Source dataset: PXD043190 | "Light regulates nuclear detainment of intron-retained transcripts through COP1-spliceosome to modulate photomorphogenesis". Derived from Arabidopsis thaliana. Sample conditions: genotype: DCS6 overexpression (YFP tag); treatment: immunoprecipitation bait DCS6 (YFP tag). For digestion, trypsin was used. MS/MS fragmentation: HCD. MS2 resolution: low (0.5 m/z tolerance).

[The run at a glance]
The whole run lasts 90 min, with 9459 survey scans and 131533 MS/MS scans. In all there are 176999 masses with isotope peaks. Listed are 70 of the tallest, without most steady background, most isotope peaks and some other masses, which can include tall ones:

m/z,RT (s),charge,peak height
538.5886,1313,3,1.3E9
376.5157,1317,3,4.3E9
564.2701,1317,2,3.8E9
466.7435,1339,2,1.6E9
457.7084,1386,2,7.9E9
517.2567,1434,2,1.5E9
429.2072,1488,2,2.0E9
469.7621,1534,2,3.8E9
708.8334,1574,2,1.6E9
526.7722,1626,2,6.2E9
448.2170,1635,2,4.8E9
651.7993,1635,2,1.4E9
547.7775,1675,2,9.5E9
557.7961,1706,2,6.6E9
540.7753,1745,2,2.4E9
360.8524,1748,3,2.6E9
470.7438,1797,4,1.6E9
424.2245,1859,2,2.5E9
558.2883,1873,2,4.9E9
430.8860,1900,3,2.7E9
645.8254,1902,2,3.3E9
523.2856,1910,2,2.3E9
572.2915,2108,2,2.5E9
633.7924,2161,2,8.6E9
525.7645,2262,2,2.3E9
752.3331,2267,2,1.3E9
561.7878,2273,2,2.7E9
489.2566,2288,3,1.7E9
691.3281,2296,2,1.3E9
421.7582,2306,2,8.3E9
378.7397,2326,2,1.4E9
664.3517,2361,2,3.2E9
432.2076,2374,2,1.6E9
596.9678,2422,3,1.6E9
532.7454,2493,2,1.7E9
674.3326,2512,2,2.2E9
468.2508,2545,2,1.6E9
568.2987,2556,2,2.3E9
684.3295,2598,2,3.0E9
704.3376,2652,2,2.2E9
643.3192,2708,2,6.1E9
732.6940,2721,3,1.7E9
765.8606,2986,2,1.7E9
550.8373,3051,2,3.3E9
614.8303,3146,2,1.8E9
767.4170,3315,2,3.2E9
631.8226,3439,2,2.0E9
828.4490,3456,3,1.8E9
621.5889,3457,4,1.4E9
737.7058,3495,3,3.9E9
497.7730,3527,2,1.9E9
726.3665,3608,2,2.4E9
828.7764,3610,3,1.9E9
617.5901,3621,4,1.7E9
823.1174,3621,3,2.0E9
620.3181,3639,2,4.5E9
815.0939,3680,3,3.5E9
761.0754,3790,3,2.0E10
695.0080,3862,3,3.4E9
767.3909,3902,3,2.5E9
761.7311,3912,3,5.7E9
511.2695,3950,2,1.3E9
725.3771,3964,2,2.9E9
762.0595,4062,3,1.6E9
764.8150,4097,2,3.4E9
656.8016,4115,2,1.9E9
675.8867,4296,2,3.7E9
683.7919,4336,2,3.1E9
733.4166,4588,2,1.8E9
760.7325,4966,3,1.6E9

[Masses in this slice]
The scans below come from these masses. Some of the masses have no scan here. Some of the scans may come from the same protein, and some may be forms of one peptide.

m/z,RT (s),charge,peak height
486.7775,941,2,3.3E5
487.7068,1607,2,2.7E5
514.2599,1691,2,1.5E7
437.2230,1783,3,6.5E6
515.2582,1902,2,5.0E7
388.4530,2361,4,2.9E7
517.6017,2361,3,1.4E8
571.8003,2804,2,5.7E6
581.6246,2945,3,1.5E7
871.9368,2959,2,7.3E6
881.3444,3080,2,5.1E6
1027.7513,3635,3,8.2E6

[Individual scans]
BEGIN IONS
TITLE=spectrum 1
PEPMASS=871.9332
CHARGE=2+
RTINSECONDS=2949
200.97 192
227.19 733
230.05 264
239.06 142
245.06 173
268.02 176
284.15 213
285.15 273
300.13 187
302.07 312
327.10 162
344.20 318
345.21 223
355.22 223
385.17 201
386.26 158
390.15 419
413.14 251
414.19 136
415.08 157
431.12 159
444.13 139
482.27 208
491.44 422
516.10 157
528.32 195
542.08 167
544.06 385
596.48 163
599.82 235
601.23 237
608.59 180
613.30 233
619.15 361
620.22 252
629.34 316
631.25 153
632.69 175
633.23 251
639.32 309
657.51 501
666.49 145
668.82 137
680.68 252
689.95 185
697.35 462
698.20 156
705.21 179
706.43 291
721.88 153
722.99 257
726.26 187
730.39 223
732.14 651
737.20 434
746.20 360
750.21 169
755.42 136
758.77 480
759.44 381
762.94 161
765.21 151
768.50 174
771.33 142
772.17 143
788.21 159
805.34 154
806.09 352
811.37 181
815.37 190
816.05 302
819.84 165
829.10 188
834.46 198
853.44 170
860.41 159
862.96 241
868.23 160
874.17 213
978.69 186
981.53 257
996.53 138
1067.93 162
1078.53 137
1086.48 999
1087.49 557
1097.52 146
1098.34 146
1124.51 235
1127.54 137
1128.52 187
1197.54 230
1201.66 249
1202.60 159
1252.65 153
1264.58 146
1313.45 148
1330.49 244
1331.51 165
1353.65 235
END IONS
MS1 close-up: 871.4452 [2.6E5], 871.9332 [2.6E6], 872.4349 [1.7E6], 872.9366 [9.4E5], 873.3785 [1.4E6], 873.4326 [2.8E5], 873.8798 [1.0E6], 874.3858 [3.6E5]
Putative peptide: LLGEDEPEKLQTHFS, 0.99
From: Large ribosomal subunit protein uL18y (RPL5B, P49227) (or a close relative)
Peaks accounted for: 227.19 b2; 284.15 b3; 385.17 a4; 390.15 y3; 413.14 b4; 491.44 y4; 528.32 b5; 544.06 y9^2+; 601.23 y5-H2O; 619.15 y5; 629.34 a6; 639.32 b6-H2O; 657.51 b6; 730.39 y12^2+; 732.14 y6; 746.20 b13^2+; 758.77 y13^2+; 815.37 y14^2+; 860.41 y7; 862.96 p-H2O^2+; 1086.48 y9; 1087.49 y9 isotope; 1124.51 b10; 1252.65 b11; 1330.49 y11; 1331.51 y11 isotope; 1353.65 b12

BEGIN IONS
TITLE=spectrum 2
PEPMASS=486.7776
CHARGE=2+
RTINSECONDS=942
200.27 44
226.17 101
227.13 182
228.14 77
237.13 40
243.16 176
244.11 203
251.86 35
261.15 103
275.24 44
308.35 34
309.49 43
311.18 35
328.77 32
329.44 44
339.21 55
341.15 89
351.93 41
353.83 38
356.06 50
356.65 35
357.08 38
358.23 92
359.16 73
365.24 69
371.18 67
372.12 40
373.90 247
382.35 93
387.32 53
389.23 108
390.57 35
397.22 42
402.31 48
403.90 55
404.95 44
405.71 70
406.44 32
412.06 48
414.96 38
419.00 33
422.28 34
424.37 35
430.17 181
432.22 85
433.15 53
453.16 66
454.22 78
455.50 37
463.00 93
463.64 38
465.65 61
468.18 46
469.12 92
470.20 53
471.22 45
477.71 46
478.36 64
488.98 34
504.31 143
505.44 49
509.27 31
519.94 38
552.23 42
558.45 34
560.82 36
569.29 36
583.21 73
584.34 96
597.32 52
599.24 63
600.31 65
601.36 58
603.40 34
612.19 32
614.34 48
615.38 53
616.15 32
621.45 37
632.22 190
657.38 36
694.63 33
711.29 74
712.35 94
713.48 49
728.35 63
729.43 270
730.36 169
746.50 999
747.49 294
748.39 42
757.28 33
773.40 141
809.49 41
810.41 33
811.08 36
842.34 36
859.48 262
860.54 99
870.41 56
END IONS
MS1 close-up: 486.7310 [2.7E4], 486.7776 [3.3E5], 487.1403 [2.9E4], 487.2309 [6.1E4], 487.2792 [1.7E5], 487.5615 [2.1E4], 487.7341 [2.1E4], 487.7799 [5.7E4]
Putative peptide: LINQDKNK, 0.99
From: Large ribosomal subunit protein uL18y (RPL5B, P49227) (or a close relative)
Peaks accounted for: 227.13 b2; 243.16 y2-H2O; 244.11 y2-NH3; 261.15 y2; 341.15 b3; 371.18 y3-H2O; 373.90 y6^2+; 389.23 y3; 430.17 y7^2+; 469.12 b4; 504.31 y4; 505.44 y4 isotope; 584.34 b5; 614.34 y5-H2O; 632.22 y5; 712.35 b6; 713.48 b6 isotope; 728.35 y6-H2O; 746.50 y6; 747.49 y6 isotope; 859.48 y7; 860.54 y7 isotope

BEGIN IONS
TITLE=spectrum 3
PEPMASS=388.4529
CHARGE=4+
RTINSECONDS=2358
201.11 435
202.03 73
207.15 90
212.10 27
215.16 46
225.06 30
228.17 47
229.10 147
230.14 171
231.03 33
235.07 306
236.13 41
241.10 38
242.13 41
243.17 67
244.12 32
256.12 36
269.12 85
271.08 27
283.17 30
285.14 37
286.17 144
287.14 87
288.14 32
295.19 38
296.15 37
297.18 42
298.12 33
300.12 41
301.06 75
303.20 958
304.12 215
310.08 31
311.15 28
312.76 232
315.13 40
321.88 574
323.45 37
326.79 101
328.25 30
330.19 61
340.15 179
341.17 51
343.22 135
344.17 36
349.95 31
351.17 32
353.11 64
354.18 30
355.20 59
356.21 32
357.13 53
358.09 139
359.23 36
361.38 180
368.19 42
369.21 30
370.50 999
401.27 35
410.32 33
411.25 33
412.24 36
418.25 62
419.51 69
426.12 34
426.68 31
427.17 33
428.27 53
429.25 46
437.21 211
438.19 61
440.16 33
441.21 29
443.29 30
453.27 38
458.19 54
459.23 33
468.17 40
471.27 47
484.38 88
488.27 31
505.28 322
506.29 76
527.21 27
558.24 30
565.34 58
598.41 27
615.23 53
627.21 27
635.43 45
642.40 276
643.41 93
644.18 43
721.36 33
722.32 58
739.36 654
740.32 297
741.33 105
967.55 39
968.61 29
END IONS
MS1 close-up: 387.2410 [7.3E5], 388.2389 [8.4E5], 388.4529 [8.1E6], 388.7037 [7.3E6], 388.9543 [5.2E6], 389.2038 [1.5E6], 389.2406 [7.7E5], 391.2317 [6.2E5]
Putative peptide: GALDGGLDIPHSDKR, 0.99
From: Large ribosomal subunit protein uL18y (RPL5B, P49227) (or a close relative)
Peaks accounted for: 242.13 b3; 286.17 y2-NH3; 303.20 y2; 321.88 y5^2+; 357.13 b4; 370.50 y6^2+; 418.25 y3; 471.27 b6; 484.38 y8^2+; 505.28 y4; 506.29 y4 isotope; 642.40 y5; 643.41 y5 isotope; 739.36 y6; 740.32 y6 isotope; 967.55 y8; 968.61 y8 isotope

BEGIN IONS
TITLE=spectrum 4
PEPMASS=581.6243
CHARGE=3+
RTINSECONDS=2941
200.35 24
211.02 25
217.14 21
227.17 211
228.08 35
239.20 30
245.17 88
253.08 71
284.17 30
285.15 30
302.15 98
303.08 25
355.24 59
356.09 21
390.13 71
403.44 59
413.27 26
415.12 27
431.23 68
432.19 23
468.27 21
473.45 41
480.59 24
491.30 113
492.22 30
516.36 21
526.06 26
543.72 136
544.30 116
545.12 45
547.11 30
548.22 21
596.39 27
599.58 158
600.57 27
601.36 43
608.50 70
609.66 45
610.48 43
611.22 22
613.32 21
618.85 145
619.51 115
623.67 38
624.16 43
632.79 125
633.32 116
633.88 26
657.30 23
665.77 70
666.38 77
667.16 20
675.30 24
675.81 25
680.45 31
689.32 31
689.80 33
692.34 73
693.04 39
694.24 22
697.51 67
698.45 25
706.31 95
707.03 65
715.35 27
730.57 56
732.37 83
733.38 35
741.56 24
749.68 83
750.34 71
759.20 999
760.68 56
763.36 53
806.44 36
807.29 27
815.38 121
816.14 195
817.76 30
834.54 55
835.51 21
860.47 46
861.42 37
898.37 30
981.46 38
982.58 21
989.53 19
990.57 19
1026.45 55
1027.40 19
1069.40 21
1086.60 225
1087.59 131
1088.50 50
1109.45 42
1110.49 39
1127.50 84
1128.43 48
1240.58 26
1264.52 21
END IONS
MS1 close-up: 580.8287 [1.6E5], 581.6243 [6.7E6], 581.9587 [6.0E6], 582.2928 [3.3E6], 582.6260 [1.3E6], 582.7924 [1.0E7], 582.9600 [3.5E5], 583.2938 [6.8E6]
The same neutral mass as scan 1, at another charge and at about the same time. Shared peaks include scan 1's y3, y4, y6, y7, y9, y9^2+, y13^2+ and y14^2+.
Putative peptide: LLGEDEPEKLQTHFS, 0.99
From: Large ribosomal subunit protein uL18y (RPL5B, P49227) (or a close relative)
Peaks accounted for: 227.17 b2; 253.08 y2; 284.17 b3; 390.13 y3; 413.27 b4; 491.30 y4; 492.22 y4 isotope; 543.72 y9^2+; 657.30 b6; 665.77 y11^2+; 715.35 y6-NH3; 732.37 y6; 733.38 y6 isotope; 759.20 y13^2+; 815.38 y14^2+; 860.47 y7; 989.53 y8; 1086.60 y9; 1087.59 y9 isotope

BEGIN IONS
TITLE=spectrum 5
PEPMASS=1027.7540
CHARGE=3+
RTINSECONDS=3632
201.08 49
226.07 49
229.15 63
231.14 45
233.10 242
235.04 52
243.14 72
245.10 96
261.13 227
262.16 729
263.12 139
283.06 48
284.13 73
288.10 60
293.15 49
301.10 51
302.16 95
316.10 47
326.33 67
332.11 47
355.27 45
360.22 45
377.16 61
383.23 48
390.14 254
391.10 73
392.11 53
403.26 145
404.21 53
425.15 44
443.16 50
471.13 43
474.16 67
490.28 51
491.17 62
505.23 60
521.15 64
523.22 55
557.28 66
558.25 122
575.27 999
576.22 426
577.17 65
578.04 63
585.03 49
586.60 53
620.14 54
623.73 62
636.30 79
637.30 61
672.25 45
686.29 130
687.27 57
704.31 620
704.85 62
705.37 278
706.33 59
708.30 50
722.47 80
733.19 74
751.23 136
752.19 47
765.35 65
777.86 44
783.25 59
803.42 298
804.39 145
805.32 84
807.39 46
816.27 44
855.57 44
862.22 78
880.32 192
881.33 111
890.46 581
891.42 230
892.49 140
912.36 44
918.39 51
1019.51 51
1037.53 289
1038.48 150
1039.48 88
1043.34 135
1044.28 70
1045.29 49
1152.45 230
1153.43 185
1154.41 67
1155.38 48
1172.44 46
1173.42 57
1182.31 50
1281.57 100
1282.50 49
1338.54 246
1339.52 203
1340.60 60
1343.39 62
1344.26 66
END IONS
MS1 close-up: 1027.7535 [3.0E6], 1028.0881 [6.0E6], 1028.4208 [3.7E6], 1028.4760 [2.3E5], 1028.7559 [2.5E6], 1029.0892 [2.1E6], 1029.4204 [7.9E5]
Putative peptide: M(+15.99)LEMDDEYEGNVEATGEDFSVEPTDSR, 0.98
From: Large ribosomal subunit protein uL18y (RPL5B, P49227) (or a close relative)
Peaks accounted for: 233.10 a2; 243.14 b2-H2O; 245.10 y2-NH3; 261.13 b2; 262.16 y2; 377.16 y3; 390.14 b3; 391.10 b3 isotope; 521.15 b4; 557.28 y5-H2O; 558.25 y5-NH3; 575.27 y5; 576.22 y5 isotope; 636.30 b5; 686.29 y6-H2O; 704.31 y6; 751.23 b6; 752.19 b6 isotope; 803.42 y7; 804.39 y7 isotope; 880.32 b7; 881.33 b7 isotope; 890.46 y8; 891.42 y8 isotope; 1019.51 y9-H2O; 1037.53 y9; 1038.48 y9 isotope; 1043.34 b8; 1044.28 b8 isotope; 1152.45 y10; 1153.43 y10 isotope; 1172.44 b9; 1281.57 y11; 1282.50 y11 isotope; 1338.54 y12; 1339.52 y12 isotope; 1343.39 b11

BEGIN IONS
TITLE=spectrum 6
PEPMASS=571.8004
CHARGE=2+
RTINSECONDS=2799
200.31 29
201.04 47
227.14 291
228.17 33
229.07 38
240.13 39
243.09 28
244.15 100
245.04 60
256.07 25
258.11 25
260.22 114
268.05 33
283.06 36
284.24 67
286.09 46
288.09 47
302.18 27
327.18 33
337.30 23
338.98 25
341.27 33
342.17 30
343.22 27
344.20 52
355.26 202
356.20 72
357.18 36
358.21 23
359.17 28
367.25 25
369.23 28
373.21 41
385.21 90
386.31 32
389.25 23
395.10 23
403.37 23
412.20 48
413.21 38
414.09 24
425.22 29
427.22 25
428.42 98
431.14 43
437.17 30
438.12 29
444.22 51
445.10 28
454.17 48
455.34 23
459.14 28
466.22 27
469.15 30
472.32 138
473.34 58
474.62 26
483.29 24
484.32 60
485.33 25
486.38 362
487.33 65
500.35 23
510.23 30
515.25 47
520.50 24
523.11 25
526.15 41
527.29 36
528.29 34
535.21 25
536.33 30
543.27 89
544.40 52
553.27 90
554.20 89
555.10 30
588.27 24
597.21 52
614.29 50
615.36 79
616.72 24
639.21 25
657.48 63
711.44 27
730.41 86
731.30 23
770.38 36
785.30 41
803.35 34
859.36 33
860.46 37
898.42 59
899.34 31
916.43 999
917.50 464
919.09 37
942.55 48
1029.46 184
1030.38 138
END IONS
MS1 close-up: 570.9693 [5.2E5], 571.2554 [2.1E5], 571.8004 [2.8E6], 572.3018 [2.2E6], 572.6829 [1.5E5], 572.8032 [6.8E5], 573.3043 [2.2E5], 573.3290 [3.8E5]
Compared with scan 4, this peptide measures about 600.26 Da lighter. Recurring here: that scan's b2 and b3. Shifted by that mass: that scan's y7 to 260.22 (y2 here), y8 to 389.25 (y3 here), y9 to 486.38 (y4 here).
Putative peptide: LLGEDEPEKL, 0.99
From: Large ribosomal subunit protein uL18y (RPL5B, P49227) (or a close relative)
Peaks accounted for: 227.14 b2; 260.22 y2; 284.24 b3; 385.21 a4; 389.25 y3; 486.38 y4; 487.33 y4 isotope; 510.23 b5-H2O; 615.36 y5; 730.41 y6; 731.30 y6 isotope; 859.36 y7; 898.42 y8-H2O; 916.43 y8; 917.50 y8 isotope; 1029.46 y9; 1030.38 y9 isotope

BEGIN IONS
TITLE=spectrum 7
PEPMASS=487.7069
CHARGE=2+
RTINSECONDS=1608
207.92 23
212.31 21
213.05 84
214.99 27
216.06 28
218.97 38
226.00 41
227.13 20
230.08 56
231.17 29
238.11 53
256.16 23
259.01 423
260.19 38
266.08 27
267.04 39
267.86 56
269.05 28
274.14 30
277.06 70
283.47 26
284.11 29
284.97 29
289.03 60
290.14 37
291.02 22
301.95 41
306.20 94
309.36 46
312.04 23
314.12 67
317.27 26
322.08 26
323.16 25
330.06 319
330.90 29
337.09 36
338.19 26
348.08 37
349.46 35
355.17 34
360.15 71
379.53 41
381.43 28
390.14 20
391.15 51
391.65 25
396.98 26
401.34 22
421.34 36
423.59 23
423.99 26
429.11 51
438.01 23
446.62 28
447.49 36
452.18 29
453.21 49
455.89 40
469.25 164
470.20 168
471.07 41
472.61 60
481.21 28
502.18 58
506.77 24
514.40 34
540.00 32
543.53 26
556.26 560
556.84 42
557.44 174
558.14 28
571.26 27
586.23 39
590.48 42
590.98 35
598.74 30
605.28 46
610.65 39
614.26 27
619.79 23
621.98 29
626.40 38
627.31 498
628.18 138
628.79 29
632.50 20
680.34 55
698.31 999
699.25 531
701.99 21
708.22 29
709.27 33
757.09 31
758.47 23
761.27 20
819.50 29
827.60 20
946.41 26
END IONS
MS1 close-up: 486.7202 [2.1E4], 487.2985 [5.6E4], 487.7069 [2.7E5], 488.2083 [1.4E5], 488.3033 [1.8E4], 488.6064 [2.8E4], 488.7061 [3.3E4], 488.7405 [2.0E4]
Putative peptide: EM(+15.99)AASYMR, 0.99
From: OVARIAN TUMOR DOMAIN-containing deubiquitinating enzyme 5 (OTU5, Q9LYC7)
Peaks accounted for: 259.01 b2-H2O; 277.06 b2; 306.20 y2; 330.06 b3-H2O; 348.08 b3; 452.18 y3-NH3; 469.25 y3; 556.26 y4; 627.31 y5; 628.18 y5 isotope; 680.34 y6-H2O; 698.31 y6; 699.25 y6 isotope

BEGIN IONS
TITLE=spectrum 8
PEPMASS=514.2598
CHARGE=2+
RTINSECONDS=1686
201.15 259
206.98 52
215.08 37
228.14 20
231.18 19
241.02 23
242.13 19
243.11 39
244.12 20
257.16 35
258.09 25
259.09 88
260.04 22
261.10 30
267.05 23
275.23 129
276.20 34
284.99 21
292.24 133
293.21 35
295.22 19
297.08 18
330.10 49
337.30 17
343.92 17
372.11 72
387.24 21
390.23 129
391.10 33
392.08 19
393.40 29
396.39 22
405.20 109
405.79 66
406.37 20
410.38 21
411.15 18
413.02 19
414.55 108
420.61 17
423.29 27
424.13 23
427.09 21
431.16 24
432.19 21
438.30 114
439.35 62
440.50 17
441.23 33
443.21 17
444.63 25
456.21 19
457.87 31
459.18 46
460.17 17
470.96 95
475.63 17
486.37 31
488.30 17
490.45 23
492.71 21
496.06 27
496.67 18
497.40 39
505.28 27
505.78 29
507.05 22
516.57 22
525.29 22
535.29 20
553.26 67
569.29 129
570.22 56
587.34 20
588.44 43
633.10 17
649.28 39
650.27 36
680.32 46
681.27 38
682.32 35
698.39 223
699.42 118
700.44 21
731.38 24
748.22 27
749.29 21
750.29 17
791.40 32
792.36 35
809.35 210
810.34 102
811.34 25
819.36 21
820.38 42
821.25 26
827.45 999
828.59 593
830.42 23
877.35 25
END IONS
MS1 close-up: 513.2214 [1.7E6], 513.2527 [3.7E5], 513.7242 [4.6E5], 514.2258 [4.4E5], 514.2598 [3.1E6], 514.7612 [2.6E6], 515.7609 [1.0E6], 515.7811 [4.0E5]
Putative peptide: SIEEMYKK, 0.99
From: Large ribosomal subunit protein uL18y (RPL5B, P49227)
Peaks accounted for: 201.15 b2; 275.23 y2; 330.10 b3; 405.20 y6-H2O^2+; 414.55 y6^2+; 438.30 y3; 459.18 b4; 460.17 b4 isotope; 470.96 y7^2+; 569.29 y4; 570.22 y4 isotope; 680.32 y5-H2O; 698.39 y5; 699.42 y5 isotope; 809.35 y6-H2O; 810.34 y6-H2O isotope; 827.45 y6; 828.59 y6 isotope

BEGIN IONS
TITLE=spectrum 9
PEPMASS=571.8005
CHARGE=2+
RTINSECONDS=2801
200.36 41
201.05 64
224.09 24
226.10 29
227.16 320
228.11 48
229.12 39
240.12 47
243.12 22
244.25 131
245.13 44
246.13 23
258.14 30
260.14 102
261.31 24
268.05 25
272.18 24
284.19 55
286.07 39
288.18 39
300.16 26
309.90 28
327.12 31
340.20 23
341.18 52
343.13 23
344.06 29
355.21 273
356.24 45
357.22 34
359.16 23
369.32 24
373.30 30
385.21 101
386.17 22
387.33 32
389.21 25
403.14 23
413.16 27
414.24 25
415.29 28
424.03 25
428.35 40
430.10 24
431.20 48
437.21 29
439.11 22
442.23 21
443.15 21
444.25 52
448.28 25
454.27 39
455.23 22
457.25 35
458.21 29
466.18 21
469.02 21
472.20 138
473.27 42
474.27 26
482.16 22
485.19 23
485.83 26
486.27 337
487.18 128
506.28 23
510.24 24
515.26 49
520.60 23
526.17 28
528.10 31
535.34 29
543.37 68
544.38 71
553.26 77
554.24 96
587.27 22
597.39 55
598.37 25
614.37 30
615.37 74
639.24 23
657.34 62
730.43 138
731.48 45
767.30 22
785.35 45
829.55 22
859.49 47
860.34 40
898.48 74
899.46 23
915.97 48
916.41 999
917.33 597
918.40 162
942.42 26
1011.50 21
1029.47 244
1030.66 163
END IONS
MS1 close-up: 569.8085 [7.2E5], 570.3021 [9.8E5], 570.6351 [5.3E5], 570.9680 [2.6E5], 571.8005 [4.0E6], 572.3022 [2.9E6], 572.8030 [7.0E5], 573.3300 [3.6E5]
Same precursor as scan 6 and at about the same time. Shared peaks include that scan's y2, y3, y4, y5, y6, y7, y8 and y9.
Putative peptide: LLGEDEPEKL, 0.99
From: Large ribosomal subunit protein uL18y (RPL5B, P49227) (or a close relative)
Peaks accounted for: 227.16 b2; 243.12 y2-NH3; 260.14 y2; 284.19 b3; 385.21 a4; 389.21 y3; 413.16 b4; 486.27 y4; 487.18 y4 isotope; 510.24 b5-H2O; 615.37 y5; 639.24 b6-H2O; 657.34 b6; 730.43 y6; 731.48 y6 isotope; 859.49 y7; 916.41 y8; 917.33 y8 isotope; 1029.47 y9; 1030.66 y9 isotope

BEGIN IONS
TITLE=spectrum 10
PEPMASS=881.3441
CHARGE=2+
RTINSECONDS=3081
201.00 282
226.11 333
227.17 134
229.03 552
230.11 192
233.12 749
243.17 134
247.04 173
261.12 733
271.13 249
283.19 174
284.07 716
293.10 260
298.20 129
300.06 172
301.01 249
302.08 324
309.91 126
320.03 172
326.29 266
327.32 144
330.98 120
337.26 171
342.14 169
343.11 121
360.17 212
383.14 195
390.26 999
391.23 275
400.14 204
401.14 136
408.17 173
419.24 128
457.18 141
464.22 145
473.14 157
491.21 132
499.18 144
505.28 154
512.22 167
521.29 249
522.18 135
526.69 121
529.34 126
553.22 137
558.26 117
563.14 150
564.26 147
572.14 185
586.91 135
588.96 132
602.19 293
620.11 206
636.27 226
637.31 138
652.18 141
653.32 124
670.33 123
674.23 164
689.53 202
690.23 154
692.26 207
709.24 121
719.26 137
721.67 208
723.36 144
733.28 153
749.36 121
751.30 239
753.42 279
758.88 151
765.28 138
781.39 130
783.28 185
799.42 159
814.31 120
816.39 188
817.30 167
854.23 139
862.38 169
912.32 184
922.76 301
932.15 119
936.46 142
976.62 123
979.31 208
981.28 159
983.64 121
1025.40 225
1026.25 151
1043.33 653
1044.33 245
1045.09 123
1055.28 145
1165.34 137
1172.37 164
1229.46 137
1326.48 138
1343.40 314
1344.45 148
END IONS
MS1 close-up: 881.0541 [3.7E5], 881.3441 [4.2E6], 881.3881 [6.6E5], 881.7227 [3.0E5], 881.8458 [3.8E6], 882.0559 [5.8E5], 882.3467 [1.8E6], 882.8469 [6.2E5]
Relative to scan 5, this peptide measures about 1319.57 Da lighter. Shared peaks include that scan's b2, b3, b4, b5, b6, b8, b9 and b11.
Putative peptide: M(+15.99)LEMDDEYEGNVEAT, 0.99
From: Large ribosomal subunit protein uL18y (RPL5B, P49227) (or a close relative)
Peaks accounted for: 233.12 a2; 243.17 b2-H2O; 261.12 b2; 320.03 y3; 390.26 b3; 391.23 b3 isotope; 419.24 y4; 521.29 b4; 636.27 b5; 719.26 y7; 723.36 a6; 733.28 b6-H2O; 751.30 b6; 1025.40 b8-H2O; 1026.25 b8-H2O isotope; 1043.33 b8; 1044.33 b8 isotope; 1172.37 b9; 1229.46 b10; 1326.48 b11-NH3; 1343.40 b11; 1344.45 b11 isotope

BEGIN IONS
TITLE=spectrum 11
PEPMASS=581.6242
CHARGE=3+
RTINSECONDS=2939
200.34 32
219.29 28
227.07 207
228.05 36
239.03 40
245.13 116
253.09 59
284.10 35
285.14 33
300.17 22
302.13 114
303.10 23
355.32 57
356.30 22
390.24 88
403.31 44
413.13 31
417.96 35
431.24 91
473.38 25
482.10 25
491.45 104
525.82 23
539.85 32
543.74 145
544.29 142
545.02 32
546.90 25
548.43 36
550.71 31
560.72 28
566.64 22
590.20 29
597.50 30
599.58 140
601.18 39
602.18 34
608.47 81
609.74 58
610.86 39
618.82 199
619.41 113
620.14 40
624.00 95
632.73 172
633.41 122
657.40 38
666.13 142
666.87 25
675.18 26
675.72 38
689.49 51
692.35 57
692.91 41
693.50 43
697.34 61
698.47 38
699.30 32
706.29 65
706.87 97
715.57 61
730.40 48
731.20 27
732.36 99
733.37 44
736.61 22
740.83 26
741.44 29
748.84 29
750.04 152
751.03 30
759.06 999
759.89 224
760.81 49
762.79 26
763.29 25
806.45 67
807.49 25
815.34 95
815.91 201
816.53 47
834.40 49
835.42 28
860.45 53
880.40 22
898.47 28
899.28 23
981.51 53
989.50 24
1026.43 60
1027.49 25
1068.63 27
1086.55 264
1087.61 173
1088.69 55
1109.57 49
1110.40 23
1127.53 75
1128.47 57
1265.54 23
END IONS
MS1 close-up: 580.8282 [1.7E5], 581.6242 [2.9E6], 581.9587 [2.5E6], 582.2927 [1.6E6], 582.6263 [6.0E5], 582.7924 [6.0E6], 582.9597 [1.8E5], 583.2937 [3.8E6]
The same precursor as scan 4 and at about the same time. Shared peaks include scan 4's y6, y7, y8, y9, y9^2+, y11^2+, y13^2+ and y14^2+.
Putative peptide: LLGEDEPEKLQTHFS, 0.99
From: Large ribosomal subunit protein uL18y (RPL5B, P49227) (or a close relative)
Peaks accounted for: 227.07 b2; 253.09 y2; 284.10 b3; 390.24 y3; 413.13 b4; 491.45 y4; 543.74 y9^2+; 599.58 y10-H2O^2+; 608.47 y10^2+; 619.41 y5; 666.13 y11^2+; 730.40 y12^2+; 732.36 y6; 733.37 y6 isotope; 750.04 y13-H2O^2+; 759.06 y13^2+; 815.34 y14^2+; 860.45 y7; 989.50 y8; 1086.55 y9; 1087.61 y9 isotope

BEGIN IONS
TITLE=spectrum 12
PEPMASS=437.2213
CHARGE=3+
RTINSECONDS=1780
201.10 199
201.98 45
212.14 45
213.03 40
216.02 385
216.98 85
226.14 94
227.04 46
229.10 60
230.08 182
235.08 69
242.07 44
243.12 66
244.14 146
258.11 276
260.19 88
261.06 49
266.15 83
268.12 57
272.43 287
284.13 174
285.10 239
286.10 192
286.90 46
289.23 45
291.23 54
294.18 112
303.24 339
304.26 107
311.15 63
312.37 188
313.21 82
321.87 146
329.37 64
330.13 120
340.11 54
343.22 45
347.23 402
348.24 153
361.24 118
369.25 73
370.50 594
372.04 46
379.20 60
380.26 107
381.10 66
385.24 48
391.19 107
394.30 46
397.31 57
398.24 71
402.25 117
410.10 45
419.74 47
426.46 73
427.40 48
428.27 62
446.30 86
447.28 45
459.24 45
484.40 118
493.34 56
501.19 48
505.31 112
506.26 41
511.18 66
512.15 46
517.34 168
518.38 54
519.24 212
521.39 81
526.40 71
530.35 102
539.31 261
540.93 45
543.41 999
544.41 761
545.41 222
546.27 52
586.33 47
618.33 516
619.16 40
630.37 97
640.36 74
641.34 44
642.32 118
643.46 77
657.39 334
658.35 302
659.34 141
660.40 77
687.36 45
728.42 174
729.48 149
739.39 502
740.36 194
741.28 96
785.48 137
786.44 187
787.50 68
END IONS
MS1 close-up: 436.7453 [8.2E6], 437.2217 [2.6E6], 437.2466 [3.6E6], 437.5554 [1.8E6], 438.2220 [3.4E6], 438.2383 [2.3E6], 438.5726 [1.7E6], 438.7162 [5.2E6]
Compared with scan 3, the neutral mass is about 241.14 Da lighter. Recurring here: scan 3's y2, y4, y5, y5^2+, y6, y6^2+ and y8^2+. Moved by the same mass: that scan's b6 to 230.08 (b3 here).
Putative peptide: DGGLDIPHSDKR, 0.99
From: Large ribosomal subunit protein uL18y (RPL5B, P49227) (or a close relative)
Peaks accounted for: 230.08 b3; 303.24 y2; 321.87 y5^2+; 343.22 b4; 370.50 y6^2+; 484.40 y8^2+; 505.31 y4; 506.26 y4 isotope; 642.32 y5; 739.39 y6; 740.36 y6 isotope

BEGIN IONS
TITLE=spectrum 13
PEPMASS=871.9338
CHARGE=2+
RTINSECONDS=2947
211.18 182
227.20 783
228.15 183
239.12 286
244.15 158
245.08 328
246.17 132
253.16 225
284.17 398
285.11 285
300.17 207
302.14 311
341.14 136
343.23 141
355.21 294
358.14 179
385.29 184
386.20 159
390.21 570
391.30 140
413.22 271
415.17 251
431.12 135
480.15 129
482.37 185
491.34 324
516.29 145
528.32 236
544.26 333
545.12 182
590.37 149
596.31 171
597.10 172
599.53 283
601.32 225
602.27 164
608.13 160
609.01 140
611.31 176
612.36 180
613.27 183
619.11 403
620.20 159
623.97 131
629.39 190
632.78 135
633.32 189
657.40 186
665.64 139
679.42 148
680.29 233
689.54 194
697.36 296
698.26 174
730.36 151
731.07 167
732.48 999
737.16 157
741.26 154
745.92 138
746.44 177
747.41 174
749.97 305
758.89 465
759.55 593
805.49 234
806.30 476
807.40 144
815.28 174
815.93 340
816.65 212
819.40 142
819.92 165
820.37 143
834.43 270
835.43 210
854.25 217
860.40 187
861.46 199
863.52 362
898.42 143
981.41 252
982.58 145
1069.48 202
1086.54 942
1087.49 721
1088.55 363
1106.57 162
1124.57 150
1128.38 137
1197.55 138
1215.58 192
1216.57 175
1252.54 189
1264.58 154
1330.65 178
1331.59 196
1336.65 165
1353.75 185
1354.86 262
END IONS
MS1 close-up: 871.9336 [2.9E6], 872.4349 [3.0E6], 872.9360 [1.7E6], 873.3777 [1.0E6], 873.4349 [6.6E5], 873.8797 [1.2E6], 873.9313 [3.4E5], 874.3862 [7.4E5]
The same precursor as scan 1 and at about the same time. Recurring here: that scan's y5, y6, y7, y9, y9^2+, y11, y12^2+ and y13^2+.
Putative peptide: LLGEDEPEKLQTHFS, 0.99
From: Large ribosomal subunit protein uL18y (RPL5B, P49227) (or a close relative)
Peaks accounted for: 227.20 b2; 253.16 y2; 284.17 b3; 385.29 a4; 390.21 y3; 391.30 y3 isotope; 413.22 b4; 491.34 y4; 528.32 b5; 544.26 y9^2+; 601.32 y5-H2O; 619.11 y5; 620.20 y5 isotope; 629.39 a6; 657.40 b6; 730.36 y12^2+; 732.48 y6; 758.89 y13^2+; 860.40 y7; 1086.54 y9; 1087.49 y9 isotope; 1106.57 b10-H2O; 1124.57 b10; 1197.55 y10-H2O; 1215.58 y10; 1216.57 y10 isotope; 1330.65 y11; 1336.65 b12-NH3; 1353.75 b12

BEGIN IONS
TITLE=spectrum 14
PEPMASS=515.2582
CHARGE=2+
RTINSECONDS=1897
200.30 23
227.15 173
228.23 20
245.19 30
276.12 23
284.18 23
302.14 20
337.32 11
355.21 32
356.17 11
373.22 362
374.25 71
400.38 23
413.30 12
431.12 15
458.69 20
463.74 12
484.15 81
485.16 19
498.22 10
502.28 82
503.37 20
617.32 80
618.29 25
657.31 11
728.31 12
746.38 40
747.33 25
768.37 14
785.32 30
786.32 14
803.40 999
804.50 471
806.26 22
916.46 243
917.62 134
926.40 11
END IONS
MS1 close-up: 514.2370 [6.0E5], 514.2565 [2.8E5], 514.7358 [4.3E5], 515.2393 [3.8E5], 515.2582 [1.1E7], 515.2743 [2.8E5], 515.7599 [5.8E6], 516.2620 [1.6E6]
Against scan 6, this peptide measures about 113.08 Da lighter. Recurring here: scan 6's b2 and b3. Shifted by that mass: that scan's y3 to 276.12 (y2 here), y4 to 373.22 (y3 here), y5 to 502.28 (y4 here), y6 to 617.32 (y5 here), y7 to 746.38 (y6 here).
Putative peptide: LLGEDEPEK, 0.99
From: Large ribosomal subunit protein uL18y (RPL5B, P49227) (or a close relative)
Peaks accounted for: 227.15 b2; 276.12 y2; 284.18 b3; 355.21 y3-H2O; 373.22 y3; 374.25 y3 isotope; 413.30 b4; 484.15 y4-H2O; 502.28 y4; 503.37 y4 isotope; 617.32 y5; 618.29 y5 isotope; 657.31 b6; 746.38 y6; 747.33 y6 isotope; 785.32 y7-H2O; 803.40 y7; 804.50 y7 isotope; 916.46 y8; 917.62 y8 isotope

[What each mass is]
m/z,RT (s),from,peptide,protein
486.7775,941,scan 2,LINQDKNK,RPL5B (or a close relative)
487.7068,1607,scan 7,EM(+15.99)AASYMR,OTU5
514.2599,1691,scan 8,SIEEMYKK,RPL5B
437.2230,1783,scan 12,DGGLDIPHSDKR,RPL5B (or a close relative)
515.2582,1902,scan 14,LLGEDEPEK,RPL5B (or a close relative)
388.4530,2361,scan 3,GALDGGLDIPHSDKR,RPL5B (or a close relative)
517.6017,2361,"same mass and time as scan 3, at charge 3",GALDGGLDIPHSDKR,RPL5B (or a close relative)
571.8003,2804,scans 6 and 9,LLGEDEPEKL,RPL5B (or a close relative)
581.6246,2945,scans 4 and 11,LLGEDEPEKLQTHFS,RPL5B (or a close relative)
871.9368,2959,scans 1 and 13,LLGEDEPEKLQTHFS,RPL5B (or a close relative)
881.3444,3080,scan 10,M(+15.99)LEMDDEYEGNVEAT,RPL5B (or a close relative)
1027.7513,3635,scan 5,M(+15.99)LEMDDEYEGNVEATGEDFSVEPTDSR,RPL5B (or a close relative)

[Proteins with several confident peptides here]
- Scans 1, 2, 3, 4, 5, 6, 8, 9, 10, 11, 12, 13 and 14: 9 peptides of Large ribosomal subunit protein uL18y (RPL5B, P49227). These scans cover residues 36-43, 112-138, 164-178, 209-223 and 234-241 of its 301 residues. 8 of the peptides could also come from a close relative.